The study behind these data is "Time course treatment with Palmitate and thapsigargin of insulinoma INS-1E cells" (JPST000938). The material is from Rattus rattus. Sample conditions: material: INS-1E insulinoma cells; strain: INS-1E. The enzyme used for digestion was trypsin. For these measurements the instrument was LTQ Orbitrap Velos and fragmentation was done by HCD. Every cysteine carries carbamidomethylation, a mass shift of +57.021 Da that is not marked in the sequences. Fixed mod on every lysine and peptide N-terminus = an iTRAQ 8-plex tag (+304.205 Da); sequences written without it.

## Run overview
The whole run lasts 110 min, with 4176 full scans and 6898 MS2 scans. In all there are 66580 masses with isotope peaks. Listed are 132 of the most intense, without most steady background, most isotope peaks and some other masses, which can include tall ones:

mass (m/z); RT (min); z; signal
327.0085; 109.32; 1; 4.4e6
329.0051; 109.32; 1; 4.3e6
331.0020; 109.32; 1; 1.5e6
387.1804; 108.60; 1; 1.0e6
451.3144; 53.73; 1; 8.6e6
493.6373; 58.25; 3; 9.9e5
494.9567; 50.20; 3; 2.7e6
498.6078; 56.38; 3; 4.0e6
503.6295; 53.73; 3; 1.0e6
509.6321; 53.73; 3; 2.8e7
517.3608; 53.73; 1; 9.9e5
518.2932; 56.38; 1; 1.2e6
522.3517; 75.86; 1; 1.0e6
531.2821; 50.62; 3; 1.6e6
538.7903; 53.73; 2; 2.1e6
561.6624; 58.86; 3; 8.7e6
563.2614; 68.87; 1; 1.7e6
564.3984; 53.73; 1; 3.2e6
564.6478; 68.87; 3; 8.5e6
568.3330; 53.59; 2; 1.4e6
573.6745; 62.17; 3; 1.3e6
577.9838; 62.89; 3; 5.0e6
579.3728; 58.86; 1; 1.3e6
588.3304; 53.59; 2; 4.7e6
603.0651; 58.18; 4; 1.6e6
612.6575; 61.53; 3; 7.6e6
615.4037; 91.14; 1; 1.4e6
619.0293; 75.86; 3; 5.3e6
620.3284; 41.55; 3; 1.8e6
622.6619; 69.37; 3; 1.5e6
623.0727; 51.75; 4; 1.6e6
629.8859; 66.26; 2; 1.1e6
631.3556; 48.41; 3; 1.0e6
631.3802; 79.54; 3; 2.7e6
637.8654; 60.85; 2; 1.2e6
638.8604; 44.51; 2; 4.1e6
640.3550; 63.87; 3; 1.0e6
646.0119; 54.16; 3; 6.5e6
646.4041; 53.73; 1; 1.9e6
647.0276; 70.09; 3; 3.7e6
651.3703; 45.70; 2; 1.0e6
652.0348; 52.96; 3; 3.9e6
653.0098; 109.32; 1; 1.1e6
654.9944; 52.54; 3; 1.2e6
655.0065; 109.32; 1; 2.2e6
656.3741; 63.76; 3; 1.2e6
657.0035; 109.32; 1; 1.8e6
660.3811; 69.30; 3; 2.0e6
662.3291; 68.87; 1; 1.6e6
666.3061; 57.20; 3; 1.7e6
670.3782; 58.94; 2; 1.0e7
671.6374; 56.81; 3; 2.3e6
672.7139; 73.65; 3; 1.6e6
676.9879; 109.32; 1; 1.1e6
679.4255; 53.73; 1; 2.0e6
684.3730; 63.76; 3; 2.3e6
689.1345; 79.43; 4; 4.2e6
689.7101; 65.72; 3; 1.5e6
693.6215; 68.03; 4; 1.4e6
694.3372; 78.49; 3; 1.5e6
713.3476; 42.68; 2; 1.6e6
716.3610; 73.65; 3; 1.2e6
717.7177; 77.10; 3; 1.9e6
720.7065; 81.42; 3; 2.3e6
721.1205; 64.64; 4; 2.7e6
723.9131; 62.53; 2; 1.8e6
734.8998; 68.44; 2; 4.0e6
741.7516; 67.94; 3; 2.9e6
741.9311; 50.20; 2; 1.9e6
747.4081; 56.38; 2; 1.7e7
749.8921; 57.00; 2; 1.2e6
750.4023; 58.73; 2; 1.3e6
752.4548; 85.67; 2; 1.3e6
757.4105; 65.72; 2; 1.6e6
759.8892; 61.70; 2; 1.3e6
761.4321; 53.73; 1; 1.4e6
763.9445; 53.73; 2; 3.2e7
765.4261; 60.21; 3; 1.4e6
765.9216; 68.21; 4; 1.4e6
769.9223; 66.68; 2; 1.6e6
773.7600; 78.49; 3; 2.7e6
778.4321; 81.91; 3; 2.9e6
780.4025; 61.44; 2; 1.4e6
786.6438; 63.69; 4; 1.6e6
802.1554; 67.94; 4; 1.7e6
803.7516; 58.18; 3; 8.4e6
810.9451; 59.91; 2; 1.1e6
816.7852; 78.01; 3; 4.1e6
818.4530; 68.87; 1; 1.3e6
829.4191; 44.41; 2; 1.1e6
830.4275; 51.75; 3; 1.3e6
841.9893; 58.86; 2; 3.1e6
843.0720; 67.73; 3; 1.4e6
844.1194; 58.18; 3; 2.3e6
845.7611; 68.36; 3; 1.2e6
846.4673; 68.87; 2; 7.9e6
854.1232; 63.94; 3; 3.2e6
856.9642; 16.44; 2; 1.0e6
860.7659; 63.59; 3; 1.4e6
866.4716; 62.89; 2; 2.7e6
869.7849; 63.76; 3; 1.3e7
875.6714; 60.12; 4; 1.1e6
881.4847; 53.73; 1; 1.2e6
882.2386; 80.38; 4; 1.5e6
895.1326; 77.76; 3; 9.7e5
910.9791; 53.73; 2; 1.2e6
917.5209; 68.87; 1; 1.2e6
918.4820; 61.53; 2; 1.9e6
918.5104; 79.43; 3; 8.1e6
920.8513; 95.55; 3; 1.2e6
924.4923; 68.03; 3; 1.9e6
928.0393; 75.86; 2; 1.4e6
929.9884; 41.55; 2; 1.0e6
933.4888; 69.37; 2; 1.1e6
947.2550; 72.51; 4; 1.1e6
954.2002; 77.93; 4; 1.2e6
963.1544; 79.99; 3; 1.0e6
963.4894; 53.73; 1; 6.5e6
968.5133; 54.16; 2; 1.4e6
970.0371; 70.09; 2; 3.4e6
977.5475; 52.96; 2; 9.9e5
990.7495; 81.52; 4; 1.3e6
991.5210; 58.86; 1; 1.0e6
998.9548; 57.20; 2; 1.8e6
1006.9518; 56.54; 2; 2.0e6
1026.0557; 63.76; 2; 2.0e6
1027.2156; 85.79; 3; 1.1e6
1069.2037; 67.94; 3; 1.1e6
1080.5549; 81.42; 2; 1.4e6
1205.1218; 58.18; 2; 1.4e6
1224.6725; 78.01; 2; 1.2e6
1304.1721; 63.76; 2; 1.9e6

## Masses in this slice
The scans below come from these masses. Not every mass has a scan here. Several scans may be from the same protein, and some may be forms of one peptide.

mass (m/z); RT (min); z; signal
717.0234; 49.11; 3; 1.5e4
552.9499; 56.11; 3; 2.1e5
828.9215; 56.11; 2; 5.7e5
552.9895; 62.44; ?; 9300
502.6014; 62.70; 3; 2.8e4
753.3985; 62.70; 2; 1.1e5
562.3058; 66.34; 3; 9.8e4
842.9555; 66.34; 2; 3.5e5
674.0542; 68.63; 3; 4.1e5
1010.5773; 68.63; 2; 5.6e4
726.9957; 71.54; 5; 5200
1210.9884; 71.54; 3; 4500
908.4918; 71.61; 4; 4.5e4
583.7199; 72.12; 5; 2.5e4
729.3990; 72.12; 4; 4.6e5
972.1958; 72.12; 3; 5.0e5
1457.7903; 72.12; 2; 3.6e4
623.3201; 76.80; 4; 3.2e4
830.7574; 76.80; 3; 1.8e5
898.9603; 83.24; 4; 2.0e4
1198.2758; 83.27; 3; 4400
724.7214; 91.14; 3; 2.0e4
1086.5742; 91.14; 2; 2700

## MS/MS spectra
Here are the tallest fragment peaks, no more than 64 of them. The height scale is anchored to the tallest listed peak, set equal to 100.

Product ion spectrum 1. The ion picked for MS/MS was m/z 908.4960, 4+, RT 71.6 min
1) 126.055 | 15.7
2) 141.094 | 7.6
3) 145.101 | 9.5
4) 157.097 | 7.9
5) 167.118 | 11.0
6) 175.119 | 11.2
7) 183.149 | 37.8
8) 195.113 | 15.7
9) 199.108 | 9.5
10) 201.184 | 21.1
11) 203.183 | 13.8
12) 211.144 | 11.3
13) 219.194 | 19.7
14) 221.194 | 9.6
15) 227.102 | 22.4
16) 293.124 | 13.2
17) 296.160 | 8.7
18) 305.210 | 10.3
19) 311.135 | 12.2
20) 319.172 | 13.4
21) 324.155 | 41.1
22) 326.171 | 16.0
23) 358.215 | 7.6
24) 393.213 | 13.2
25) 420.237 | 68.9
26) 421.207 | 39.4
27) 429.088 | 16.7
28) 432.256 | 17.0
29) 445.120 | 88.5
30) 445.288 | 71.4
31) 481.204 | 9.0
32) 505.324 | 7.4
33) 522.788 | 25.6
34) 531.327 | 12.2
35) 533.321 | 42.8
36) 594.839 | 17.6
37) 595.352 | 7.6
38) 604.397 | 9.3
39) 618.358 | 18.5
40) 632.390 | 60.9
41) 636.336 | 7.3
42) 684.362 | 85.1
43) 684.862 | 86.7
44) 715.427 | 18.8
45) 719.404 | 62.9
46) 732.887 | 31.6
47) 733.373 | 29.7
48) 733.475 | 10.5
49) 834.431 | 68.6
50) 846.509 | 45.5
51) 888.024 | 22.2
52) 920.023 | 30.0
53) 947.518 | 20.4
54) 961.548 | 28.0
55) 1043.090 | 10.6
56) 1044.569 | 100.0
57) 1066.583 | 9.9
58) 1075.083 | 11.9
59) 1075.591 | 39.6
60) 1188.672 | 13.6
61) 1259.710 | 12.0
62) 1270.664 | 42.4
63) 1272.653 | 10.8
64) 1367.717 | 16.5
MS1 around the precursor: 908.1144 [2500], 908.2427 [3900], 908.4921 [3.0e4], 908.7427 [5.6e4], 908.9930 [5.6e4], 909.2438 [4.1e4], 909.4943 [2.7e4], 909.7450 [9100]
Assignment: DLVTLDNLAKM[Oxidation]PGSSPPPEPIDTSVISGR
Confidence: confident, 99%
From: Marker of proliferation Ki-67 (Mki67, D4A0Y6, Rattus norvegicus)
Peak assignments: y1 +R 175.119; y3 +SG 319.172; y4 +I 432.256; y5 +V 531.327; y6 +S 618.358; y7 +T 719.404; y8 +D 834.431; y9 +I 947.518; y10 +P 1044.569; y10++ 522.788; y12 +PE 1270.664; y13 +P 1367.717; y13++ 684.362; y14++ +P 732.887; b1 +D 420.237; b2 +L 533.321; b3 +V 632.390; b6 +TLD 961.548; b7 +N 1075.591; b8 +L 1188.672; b9 +A 1259.710; b11++ +KM[Oxidation] 920.023; b4-H2O 715.427; b15-H2O++ 1075.083; a2 505.324; a3 604.397; int PP-CO 167.118; int PI-CO 183.149; int PP 195.113; int PE-CO 199.108; int PI 211.144; int PE 227.102; int PPE 324.155; int PID 326.171; int PPPE 421.207; whole tag 305.210; y13++ iso1 684.862

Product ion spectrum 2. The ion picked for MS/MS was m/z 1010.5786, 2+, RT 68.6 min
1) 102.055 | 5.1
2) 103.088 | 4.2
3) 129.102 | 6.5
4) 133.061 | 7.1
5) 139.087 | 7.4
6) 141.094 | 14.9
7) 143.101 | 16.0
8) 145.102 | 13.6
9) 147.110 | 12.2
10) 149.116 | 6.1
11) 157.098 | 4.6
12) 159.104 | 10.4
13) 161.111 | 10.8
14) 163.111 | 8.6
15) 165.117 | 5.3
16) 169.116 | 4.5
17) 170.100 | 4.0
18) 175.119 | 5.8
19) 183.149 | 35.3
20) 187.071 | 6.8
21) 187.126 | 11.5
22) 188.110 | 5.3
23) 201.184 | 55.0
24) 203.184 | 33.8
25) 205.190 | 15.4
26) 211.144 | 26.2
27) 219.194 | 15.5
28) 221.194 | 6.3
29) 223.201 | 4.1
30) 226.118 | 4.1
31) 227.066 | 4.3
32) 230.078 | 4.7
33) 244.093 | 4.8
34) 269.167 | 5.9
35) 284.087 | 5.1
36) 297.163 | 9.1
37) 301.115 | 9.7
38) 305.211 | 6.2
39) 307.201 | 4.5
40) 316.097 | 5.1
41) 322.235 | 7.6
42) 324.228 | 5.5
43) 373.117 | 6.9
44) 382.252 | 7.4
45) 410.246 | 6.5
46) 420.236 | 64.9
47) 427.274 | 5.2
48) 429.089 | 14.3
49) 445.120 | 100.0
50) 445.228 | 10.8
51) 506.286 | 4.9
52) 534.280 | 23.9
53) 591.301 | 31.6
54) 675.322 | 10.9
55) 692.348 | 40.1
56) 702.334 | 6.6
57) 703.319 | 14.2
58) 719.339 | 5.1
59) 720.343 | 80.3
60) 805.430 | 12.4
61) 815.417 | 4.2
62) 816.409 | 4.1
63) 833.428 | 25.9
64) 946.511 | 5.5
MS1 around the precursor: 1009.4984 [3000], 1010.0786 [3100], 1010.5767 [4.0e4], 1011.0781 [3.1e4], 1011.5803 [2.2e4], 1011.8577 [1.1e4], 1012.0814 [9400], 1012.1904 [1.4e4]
Assignment: DNGELLPILKGEN
Confidence: confident, 99%
From: Glutaredoxin-3 (Glrx3, Q9JLZ1, Rattus norvegicus)
Peak assignments: y1 +N 133.061; b1 +D 420.236; b2 +N 534.280; b3 +G 591.301; b4 +E 720.343; b5 +L 833.428; b6 +L 946.511; y2-H2O 244.093; y3-H2O 301.115; b4-H2O 702.334; b4-NH3 703.319; b5-H2O 815.417; a2 506.286; a4 692.348; a5 805.430; int LLP 324.228; imm. E 102.055; whole tag 305.211; b5-H2O iso1 816.409

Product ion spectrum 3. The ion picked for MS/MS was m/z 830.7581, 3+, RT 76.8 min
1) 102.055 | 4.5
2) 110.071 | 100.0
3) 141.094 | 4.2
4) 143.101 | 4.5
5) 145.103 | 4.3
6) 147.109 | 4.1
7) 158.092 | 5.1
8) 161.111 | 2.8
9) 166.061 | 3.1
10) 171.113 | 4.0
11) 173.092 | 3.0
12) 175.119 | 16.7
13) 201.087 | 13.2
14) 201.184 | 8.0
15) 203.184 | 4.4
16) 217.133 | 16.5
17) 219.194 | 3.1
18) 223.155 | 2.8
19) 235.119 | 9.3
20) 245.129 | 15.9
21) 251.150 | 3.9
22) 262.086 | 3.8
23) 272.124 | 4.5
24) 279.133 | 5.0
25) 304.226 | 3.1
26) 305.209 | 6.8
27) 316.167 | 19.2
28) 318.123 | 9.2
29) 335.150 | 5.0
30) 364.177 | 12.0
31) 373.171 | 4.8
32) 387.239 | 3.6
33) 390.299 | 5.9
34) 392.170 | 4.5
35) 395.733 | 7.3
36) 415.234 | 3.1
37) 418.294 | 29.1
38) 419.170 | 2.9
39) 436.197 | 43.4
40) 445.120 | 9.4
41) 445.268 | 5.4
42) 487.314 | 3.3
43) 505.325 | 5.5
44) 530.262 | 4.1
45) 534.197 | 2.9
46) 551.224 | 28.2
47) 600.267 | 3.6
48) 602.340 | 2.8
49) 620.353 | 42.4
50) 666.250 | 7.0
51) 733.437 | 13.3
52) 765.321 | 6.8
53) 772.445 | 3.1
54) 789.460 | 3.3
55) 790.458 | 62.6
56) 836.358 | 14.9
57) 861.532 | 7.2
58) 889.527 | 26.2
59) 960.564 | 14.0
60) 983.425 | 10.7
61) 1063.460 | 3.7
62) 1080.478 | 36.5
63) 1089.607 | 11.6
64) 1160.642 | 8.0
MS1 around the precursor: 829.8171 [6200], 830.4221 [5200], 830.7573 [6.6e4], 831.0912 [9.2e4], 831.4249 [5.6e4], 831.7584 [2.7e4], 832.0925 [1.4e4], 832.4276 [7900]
Assignment: ISDLGVAEALHPFAVDDTCR
Confidence: confident, 99%
From: Serine/threonine-protein kinase STK11 (Stk11, D4AE59, Rattus norvegicus)
Peak assignments: y1 +R 175.119; y2 +C 335.150; y3 +T 436.197; y4 +D 551.224; y5 +D 666.250; y6 +V 765.321; y7 +A 836.358; y8 +F 983.425; y9 +P 1080.478; b1 +I 418.294; b2 +S 505.325; b3 +D 620.353; b4 +L 733.437; b5 +G 790.458; b6 +V 889.527; b7 +A 960.564; b8 +E 1089.607; b9 +A 1160.642; y1-NH3 158.092; y2-NH3 318.123; y3-NH3 419.170; y4-NH3 534.197; y9-NH3 1063.460; y10-H2O++ 600.267; b2-H2O 487.314; b3-H2O 602.340; b5-H2O 772.445; a1 390.299; a6 861.532; int LG 171.113; int AE-CO 173.092; int AE 201.087; int PF-CO 217.133; int LH-CO 223.155; int HP 235.119; int PF 245.129; int LH 251.150; int TC 262.086; int AEA 272.124; int PFA 316.167; int SDLG 373.171; int PFAV 415.234; int PFAVD 530.262; imm. E 102.055; imm. H 110.071; whole tag 305.209

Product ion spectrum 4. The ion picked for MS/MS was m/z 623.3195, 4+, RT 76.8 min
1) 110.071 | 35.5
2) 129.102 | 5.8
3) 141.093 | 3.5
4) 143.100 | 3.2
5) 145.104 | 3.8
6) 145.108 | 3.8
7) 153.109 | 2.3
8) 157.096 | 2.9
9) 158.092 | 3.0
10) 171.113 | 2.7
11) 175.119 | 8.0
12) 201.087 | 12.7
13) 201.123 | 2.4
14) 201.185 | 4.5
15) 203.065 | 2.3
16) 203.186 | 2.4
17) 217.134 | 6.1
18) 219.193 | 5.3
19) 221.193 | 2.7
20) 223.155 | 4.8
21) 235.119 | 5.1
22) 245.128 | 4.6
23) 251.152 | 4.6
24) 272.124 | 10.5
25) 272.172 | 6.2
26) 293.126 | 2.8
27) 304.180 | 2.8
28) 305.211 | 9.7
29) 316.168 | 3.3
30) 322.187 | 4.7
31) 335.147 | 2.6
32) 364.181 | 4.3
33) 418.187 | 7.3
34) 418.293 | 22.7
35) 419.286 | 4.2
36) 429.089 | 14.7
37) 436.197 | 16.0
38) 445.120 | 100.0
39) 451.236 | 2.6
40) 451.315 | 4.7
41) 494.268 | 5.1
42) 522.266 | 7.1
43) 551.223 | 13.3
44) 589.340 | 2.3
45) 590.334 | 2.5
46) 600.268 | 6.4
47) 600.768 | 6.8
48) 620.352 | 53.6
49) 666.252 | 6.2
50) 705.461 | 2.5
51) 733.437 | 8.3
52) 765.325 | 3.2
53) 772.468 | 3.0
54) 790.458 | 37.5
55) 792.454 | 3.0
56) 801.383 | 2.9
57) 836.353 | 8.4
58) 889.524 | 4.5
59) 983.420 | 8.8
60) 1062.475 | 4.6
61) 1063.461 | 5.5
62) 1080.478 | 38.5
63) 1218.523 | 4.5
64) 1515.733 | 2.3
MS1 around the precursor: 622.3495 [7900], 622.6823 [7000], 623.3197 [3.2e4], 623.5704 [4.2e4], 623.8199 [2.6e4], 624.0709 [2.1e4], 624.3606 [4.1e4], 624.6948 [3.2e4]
Same neutral mass as scan 3, at another charge and at about the same time. Recurring here: that scan's y2, y3, y4, y5, y6, y7, y8 and y9.
Assignment: ISDLGVAEALHPFAVDDTCR
Confidence: confident, 99%
From: Serine/threonine-protein kinase STK11 (Stk11, D4AE59, Rattus norvegicus)
Peak assignments: y1 +R 175.119; y2 +C 335.147; y3 +T 436.197; y4 +D 551.223; y5 +D 666.252; y6 +V 765.325; y7 +A 836.353; y8 +F 983.420; y9 +P 1080.478; y14++ 801.383; b1 +I 418.293; b3 +SD 620.352; b4 +L 733.437; b5 +G 790.458; b6 +V 889.524; y1-NH3 158.092; y3-H2O 418.187; y9-H2O 1062.475; y9-NH3 1063.461; y10-H2O++ 600.268; y10-NH3++ 600.768; int GV-CO 129.102; int GV 157.096; int LG 171.113; int AE 201.087; int SD 203.065; int PF-CO 217.134; int LH-CO 223.155; int HP 235.119; int PF 245.128; int LH 251.152; int AEA 272.124; int PFA 316.168; int ALH 322.187; imm. H 110.071; whole tag 305.211

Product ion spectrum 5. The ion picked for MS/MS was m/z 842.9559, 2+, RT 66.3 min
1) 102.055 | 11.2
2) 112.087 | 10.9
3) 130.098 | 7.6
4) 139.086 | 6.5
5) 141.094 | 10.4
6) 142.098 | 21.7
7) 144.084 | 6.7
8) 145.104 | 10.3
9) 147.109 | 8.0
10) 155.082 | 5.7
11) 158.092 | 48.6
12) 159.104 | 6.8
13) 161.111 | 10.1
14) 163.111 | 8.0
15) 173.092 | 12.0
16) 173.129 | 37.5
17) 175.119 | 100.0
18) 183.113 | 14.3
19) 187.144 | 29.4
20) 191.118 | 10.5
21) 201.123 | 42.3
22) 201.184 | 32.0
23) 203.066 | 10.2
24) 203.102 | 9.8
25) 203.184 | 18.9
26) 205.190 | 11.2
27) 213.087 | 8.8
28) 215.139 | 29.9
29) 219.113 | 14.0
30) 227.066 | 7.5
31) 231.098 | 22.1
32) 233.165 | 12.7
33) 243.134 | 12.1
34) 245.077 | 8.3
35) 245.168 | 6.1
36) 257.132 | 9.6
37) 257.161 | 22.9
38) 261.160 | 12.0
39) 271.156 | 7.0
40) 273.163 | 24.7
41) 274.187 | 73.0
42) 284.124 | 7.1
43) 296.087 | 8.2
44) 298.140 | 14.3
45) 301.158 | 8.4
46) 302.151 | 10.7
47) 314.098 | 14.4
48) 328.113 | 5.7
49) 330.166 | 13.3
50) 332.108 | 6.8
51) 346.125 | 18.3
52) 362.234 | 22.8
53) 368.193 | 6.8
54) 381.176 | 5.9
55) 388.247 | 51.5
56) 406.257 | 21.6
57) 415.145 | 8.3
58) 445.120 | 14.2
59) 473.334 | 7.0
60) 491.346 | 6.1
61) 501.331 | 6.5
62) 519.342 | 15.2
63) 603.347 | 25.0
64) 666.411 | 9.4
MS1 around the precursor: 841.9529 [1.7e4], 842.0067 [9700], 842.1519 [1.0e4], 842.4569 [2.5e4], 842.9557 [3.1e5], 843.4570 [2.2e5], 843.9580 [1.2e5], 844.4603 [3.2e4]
Assignment: TLFATEDSLEVR
Confidence: confident, 99%
From: Unconventional myosin-Ic (Myo1c, Q63355, Rattus norvegicus)
Peak assignments: y1 +R 175.119; y2 +V 274.187; y5 +SLE 603.347; b1 +T 406.257; b2 +L 519.342; b3 +F 666.411; y1-NH3 158.092; y2-NH3 257.161; b2-H2O 501.331; a2 491.346; int EDS-H2O 314.098; int TED-H2O 328.113; int SLE 330.166; int EDS 332.108; int TED 346.125; imm. E 102.055; imm. R-NH3 112.087

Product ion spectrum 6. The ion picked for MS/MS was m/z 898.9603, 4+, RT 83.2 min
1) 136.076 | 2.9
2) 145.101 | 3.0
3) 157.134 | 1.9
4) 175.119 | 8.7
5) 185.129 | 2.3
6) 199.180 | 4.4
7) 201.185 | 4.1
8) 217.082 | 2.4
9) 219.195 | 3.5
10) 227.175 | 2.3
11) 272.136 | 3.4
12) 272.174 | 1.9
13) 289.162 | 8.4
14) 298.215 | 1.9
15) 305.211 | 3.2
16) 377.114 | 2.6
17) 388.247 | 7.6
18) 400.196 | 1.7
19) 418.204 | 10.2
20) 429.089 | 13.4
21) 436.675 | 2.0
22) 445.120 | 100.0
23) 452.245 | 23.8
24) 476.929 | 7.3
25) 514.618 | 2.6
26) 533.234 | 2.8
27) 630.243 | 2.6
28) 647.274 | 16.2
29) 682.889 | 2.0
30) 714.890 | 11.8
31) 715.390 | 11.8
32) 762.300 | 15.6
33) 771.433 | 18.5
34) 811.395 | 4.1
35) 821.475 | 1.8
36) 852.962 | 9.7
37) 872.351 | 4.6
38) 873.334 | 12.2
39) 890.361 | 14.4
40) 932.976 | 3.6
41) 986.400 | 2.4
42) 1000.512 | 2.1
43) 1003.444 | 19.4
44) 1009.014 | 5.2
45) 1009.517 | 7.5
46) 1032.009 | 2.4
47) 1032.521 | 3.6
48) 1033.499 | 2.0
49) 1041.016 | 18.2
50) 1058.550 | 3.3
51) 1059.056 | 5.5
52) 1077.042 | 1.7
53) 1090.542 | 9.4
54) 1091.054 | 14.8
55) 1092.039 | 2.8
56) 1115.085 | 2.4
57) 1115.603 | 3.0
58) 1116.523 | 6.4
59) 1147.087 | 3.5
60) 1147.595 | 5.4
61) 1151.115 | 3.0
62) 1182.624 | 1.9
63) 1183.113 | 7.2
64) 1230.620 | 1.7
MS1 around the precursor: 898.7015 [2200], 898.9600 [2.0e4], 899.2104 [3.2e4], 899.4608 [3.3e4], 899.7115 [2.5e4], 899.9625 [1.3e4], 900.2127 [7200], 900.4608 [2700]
Assignment: M[Oxidation]PFDANKLYCSEVLAILLQDNDENR
Confidence: confident, 99%
From: Beta-catenin-like protein 1 (Ctnnbl1, Q4V8K2, Rattus norvegicus)
Peak assignments: y1 +R 175.119; y2 +N 289.162; y3 +E 418.204; y4 +D 533.234; y5 +N 647.274; y6 +D 762.300; y7 +Q 890.361; y8 +L 1003.444; y9 +L 1116.523; b1 +M[Oxidation] 452.245; b4 +PFD 811.395; b7++ +ANK 714.890; b8++ +L 771.433; b9++ +Y 852.962; b10++ +C 932.976; b12++ +SE 1041.016; b13++ +V 1090.542; b14++ +L 1147.087; b15++ +A 1182.624; y2-NH3 272.136; y3-H2O 400.196; y5-NH3 630.243; y7-H2O 872.351; y7-NH3 873.334; y7-H2O++ 436.675; b12-H2O++ 1032.009; int LA-CO 157.134; int LA 185.129; int IL-CO 199.180; int SE 217.082; int IL 227.175; int LAI 298.215; int CSE 377.114; imm. Y 136.076; whole tag 305.211; b7++ iso1 715.390; b12-H2O++ iso1 1032.521; b13++ iso1 1091.054; b14++ iso1 1147.595

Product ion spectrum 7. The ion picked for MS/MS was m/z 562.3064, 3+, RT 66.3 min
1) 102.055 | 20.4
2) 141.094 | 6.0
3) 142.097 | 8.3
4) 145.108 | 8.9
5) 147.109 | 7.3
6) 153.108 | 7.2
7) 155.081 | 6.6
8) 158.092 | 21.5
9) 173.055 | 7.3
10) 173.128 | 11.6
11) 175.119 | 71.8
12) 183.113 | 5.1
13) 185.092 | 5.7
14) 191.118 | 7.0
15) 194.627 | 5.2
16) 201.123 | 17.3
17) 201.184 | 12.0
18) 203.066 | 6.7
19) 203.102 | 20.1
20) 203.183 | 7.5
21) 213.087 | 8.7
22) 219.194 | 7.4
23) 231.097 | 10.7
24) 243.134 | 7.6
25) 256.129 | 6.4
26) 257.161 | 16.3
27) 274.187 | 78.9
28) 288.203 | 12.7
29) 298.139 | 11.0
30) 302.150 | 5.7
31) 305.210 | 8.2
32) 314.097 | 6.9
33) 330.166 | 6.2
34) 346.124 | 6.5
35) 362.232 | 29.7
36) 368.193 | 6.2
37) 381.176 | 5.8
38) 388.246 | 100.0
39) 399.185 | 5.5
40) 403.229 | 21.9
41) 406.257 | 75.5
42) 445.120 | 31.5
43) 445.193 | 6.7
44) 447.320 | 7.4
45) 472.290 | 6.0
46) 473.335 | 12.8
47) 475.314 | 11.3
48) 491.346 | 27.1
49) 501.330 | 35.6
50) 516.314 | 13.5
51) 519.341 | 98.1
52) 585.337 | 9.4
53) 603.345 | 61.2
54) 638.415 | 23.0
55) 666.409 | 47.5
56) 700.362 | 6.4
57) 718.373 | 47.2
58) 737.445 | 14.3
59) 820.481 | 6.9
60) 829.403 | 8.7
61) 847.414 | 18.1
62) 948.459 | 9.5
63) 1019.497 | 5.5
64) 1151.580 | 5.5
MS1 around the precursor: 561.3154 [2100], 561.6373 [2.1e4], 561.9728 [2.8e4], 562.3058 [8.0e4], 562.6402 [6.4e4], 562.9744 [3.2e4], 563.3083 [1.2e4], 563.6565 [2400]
Same neutral mass as scan 5, at another charge and at about the same time. The peaks in common include scan 5's b1, b2, b3, y1, y2 and y5.
Assignment: TLFATEDSLEVR
Confidence: confident, 99%
From: Unconventional myosin-Ic (Myo1c, Q63355, Rattus norvegicus)
Peak assignments: y1 +R 175.119; y2 +V 274.187; y3 +E 403.229; y4 +L 516.314; y5 +S 603.345; y6 +D 718.373; y7 +E 847.414; y8 +T 948.459; y9 +A 1019.497; b1 +T 406.257; b2 +L 519.341; b3 +F 666.409; b4 +A 737.445; y1-NH3 158.092; y2-NH3 257.161; y5-H2O 585.337; y6-H2O 700.362; y7-H2O 829.403; b2-H2O 501.330; b5-H2O 820.481; b8-H2O 1151.580; a2 491.346; a3 638.415; int SL-CO 173.128; int SL-H2O 183.113; int SL 201.123; int DS 203.066; int TE-CO 203.102; int TE-H2O 213.087; int TE 231.097; int LE 243.134; int SLE 330.166; int TED 346.124; int EDSL 445.193; imm. E 102.055; whole tag 305.210

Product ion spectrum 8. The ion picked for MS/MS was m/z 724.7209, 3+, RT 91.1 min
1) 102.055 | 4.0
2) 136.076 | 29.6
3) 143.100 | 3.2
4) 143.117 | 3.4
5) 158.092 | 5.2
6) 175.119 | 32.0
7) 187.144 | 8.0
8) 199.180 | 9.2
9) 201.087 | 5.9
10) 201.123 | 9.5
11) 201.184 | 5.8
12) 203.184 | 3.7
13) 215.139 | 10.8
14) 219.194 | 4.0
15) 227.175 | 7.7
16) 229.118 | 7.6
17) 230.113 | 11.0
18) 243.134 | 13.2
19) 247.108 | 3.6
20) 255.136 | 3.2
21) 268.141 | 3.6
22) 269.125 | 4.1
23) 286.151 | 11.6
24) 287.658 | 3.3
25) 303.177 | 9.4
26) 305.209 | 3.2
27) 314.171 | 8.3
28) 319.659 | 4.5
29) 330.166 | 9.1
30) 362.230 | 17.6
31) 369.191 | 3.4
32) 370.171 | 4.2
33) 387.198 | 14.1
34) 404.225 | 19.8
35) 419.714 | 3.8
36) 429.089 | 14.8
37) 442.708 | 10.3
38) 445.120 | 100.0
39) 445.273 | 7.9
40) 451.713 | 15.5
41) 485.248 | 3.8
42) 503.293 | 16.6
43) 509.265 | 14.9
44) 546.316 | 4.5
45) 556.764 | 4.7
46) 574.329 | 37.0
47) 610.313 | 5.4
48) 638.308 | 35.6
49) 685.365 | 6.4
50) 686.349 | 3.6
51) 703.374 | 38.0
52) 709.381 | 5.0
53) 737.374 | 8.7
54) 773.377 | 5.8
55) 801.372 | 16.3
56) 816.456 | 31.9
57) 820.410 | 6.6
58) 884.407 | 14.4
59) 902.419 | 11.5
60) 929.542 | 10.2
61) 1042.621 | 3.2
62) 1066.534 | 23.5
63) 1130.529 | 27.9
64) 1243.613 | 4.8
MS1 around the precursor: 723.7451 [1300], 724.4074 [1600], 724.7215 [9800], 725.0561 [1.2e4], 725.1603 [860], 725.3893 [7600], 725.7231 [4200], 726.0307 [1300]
Assignment: GM[Oxidation]EYTLDLLLEAVTQR
Confidence: confident, 99%
From: Hexosyltransferase (Chpf2, D4ADR5, Rattus norvegicus)
Peak assignments: y1 +R 175.119; y2 +Q 303.177; y3 +T 404.225; y4 +V 503.293; y5 +A 574.329; y6 +E 703.374; y7 +L 816.456; y8 +L 929.542; y9 +L 1042.621; b1 +G 362.230; b2 +M[Oxidation] 509.265; b3 +E 638.308; b4 +Y 801.372; b5 +T 902.419; b7 +LD 1130.529; b8 +L 1243.613; y1-NH3 158.092; y2-NH3 286.151; y3-NH3 387.198; y6-H2O 685.365; y6-NH3 686.349; b2-CH4SO 445.273; b4-CH4SO 737.374; b5-H2O 884.407; b7-CH4SO 1066.534; a3 610.313; a4 773.377; int TL-CO 187.144; int LL-CO 199.180; int EA 201.087; int VT 201.123; int TL 215.139; int LL 227.175; int LD 229.118; int TQ 230.113; int LE 243.134; int LEA 314.171; int TLD 330.166; imm. E 102.055; imm. Y 136.076; whole tag 305.209

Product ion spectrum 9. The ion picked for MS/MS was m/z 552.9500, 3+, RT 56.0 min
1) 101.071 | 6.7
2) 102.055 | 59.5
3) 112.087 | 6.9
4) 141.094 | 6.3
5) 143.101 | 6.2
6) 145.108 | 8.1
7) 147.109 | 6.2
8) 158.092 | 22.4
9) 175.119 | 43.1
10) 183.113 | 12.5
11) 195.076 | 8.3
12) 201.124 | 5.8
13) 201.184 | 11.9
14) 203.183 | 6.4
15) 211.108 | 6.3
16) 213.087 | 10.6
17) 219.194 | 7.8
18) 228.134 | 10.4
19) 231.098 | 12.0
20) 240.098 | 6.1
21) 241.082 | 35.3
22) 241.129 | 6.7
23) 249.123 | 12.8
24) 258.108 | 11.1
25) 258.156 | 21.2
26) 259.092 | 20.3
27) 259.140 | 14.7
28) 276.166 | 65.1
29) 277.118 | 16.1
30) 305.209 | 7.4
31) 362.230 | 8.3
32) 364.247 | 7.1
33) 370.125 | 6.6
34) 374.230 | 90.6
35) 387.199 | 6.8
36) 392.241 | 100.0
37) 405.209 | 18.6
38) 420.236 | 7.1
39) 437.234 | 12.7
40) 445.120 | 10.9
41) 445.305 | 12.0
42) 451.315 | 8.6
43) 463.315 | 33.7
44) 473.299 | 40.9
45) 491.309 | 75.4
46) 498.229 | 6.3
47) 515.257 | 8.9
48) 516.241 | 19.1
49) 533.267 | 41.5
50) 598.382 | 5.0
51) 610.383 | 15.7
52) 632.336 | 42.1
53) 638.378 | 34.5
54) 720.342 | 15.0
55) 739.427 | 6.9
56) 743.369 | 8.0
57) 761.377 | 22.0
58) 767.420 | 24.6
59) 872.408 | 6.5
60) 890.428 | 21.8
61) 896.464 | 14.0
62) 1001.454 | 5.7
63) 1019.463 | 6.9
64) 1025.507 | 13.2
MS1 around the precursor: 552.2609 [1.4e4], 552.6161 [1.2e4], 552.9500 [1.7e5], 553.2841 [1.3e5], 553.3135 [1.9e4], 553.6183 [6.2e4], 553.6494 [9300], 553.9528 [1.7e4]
Assignment: SVFEEEVQETR
Confidence: confident, 99%
From: Lamin B2 (Lmnb2, D3ZLC1, Rattus norvegicus)
Peak assignments: y1 +R 175.119; y2 +T 276.166; y3 +E 405.209; y4 +Q 533.267; y5 +V 632.336; y6 +E 761.377; y7 +E 890.428; y8 +E 1019.463; b1 +S 392.241; b2 +V 491.309; b3 +F 638.378; b4 +E 767.420; b5 +E 896.464; b6 +E 1025.507; y1-NH3 158.092; y2-H2O 258.156; y2-NH3 259.140; y3-H2O 387.199; y4-H2O 515.257; y4-NH3 516.241; y6-H2O 743.369; y7-H2O 872.408; y8-H2O 1001.454; b2-H2O 473.299; a1 364.247; a2 463.315; a3 610.383; a4 739.427; int ET-H2O 213.087; int VQ 228.134; int ET 231.098; int QE-H2O 240.098; int EE-H2O 241.082; int FE-CO 249.123; int QE 258.108; int EE 259.092; int FE 277.118; imm. Q 101.071; imm. E 102.055; imm. R-NH3 112.087; whole tag 305.209

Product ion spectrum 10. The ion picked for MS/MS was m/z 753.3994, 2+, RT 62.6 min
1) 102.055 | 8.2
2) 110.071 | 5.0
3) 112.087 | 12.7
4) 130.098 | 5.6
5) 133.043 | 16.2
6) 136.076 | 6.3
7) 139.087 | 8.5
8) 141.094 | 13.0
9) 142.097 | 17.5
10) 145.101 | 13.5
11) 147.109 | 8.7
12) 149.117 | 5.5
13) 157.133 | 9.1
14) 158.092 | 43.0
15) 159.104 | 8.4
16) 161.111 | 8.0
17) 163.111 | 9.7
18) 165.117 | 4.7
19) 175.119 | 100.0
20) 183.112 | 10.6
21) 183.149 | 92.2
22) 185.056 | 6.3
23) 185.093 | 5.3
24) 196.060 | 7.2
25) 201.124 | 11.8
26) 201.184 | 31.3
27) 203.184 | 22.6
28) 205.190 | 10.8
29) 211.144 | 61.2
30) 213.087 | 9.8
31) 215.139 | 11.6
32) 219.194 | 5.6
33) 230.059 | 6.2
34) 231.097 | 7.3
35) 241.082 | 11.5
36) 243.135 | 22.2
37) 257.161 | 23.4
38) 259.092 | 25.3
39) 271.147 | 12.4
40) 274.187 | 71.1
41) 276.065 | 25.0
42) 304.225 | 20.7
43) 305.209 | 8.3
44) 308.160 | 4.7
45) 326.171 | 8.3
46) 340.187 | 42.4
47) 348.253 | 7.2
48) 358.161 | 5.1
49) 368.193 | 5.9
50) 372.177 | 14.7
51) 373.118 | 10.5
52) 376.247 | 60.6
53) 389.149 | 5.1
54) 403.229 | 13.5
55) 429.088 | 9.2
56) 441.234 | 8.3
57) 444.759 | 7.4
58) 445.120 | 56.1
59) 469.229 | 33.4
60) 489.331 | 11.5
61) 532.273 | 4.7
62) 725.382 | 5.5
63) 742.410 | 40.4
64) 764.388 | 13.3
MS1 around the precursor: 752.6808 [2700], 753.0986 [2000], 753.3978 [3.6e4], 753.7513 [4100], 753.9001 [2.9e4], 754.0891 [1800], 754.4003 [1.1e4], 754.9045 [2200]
Assignment: ALCDPLEEVR
Confidence: confident, 99%
From: Stalled ribosome sensor GCN1 (Gcn1, F1LRI5, Rattus norvegicus)
Peak assignments: y1 +R 175.119; y2 +V 274.187; y3 +E 403.229; y4 +E 532.273; y6 +PL 742.410; b1 +A 376.247; b2 +L 489.331; b4 +CD 764.388; y1-NH3 158.092; y2-NH3 257.161; y6-NH3 725.382; a1 348.253; int DPL 326.171; int PLE 340.187; int EEV 358.161; int LEE 372.177; int CDP 373.118; int LCD 389.149; int PLEE 469.229; imm. E 102.055; imm. R-NH3 112.087; imm. C(cam) 133.043; whole tag 305.209

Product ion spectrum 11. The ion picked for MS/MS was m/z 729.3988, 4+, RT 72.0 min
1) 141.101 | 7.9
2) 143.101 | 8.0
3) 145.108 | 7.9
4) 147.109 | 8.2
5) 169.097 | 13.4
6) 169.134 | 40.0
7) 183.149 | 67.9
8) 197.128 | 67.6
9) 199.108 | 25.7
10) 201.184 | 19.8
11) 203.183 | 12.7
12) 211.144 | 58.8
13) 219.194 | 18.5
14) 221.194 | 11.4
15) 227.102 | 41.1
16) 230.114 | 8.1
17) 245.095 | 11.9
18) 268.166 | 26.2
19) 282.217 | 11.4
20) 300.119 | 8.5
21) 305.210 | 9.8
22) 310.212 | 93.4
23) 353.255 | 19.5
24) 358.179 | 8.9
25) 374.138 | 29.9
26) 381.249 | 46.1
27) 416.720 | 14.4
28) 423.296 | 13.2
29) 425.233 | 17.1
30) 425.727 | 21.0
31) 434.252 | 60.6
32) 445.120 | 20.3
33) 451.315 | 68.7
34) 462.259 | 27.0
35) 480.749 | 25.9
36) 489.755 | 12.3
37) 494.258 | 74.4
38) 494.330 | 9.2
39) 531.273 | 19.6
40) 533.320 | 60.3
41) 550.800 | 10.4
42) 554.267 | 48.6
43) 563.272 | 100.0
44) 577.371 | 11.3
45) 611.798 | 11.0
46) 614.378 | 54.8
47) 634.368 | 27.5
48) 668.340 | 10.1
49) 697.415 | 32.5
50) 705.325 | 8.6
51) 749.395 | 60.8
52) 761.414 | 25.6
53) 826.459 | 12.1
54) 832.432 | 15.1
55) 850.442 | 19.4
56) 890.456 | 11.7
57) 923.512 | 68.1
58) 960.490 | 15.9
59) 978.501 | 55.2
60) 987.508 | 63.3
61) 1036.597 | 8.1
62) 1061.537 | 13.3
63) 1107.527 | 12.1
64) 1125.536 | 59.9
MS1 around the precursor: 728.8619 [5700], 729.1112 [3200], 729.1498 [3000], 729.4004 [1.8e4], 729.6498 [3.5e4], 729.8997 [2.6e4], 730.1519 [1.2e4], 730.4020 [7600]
Assignment: EVTDTQM[Oxidation]PLVAPVILPEM[Oxidation]YK
Confidence: confident, 99%
From: Importin 9 (Ipo9, D4A857, Rattus norvegicus)
Peak assignments: y1 +K 451.315; y2 +Y 614.378; y3 +M[Oxidation] 761.414; y4 +E 890.456; y5 +P 987.508; y5++ 494.258; y6++ +L 550.800; b1 +E 434.252; b2 +V 533.320; b3 +T 634.368; b4 +D 749.395; b5 +T 850.442; b6 +Q 978.501; b7 +M[Oxidation] 1125.536; y3-CH4SO 697.415; y4-CH4SO 826.459; y5-CH4SO 923.512; y5-CH4SO++ 462.259; y6-CH4SO 1036.597; b5-H2O 832.432; b6-H2O 960.490; b7-CH4SO 1061.537; b7-H2O 1107.527; int VAP 268.166; int PLV 310.212; int M[Oxidation]PL 358.179; int PEM[Oxidation] 374.138; int PLVA 381.249; int PVIL 423.296; int PLVAPV 577.371; whole tag 305.210

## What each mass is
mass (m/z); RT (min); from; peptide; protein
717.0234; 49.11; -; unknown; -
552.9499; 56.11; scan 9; SVFEEEVQETR; Lmnb2
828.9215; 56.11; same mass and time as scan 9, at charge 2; SVFEEEVQETR; Lmnb2
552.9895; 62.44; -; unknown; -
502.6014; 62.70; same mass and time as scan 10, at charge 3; ALCDPLEEVR; Gcn1
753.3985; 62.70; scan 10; ALCDPLEEVR; Gcn1
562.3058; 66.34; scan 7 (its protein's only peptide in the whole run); TLFATEDSLEVR; Myo1c (rests on one peptide)
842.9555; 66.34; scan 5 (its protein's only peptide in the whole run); TLFATEDSLEVR; Myo1c (rests on one peptide)
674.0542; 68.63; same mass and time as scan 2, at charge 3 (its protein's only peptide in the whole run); DNGELLPILKGEN; Glrx3 (rests on one peptide)
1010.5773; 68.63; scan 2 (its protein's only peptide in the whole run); DNGELLPILKGEN; Glrx3 (rests on one peptide)
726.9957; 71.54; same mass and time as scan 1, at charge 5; DLVTLDNLAKM[Oxidation]PGSSPPPEPIDTSVISGR; Mki67
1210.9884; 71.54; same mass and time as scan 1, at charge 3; DLVTLDNLAKM[Oxidation]PGSSPPPEPIDTSVISGR; Mki67
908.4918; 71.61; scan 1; DLVTLDNLAKM[Oxidation]PGSSPPPEPIDTSVISGR; Mki67
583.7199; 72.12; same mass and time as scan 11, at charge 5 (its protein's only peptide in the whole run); EVTDTQM[Oxidation]PLVAPVILPEM[Oxidation]YK; Ipo9 (rests on one peptide)
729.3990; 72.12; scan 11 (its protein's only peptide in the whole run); EVTDTQM[Oxidation]PLVAPVILPEM[Oxidation]YK; Ipo9 (rests on one peptide)
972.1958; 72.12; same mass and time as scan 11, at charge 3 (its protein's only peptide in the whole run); EVTDTQM[Oxidation]PLVAPVILPEM[Oxidation]YK; Ipo9 (rests on one peptide)
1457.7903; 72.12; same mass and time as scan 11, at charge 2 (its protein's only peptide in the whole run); EVTDTQM[Oxidation]PLVAPVILPEM[Oxidation]YK; Ipo9 (rests on one peptide)
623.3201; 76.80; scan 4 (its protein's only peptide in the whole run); ISDLGVAEALHPFAVDDTCR; Stk11 (rests on one peptide)
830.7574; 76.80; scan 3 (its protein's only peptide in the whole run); ISDLGVAEALHPFAVDDTCR; Stk11 (rests on one peptide)
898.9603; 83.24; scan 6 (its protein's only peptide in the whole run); M[Oxidation]PFDANKLYCSEVLAILLQDNDENR; Ctnnbl1 (rests on one peptide)
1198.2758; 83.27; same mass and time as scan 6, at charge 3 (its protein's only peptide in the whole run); M[Oxidation]PFDANKLYCSEVLAILLQDNDENR; Ctnnbl1 (rests on one peptide)
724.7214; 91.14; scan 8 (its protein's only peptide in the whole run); GM[Oxidation]EYTLDLLLEAVTQR; Chpf2 (rests on one peptide)
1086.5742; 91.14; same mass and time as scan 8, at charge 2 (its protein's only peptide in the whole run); GM[Oxidation]EYTLDLLLEAVTQR; Chpf2 (rests on one peptide)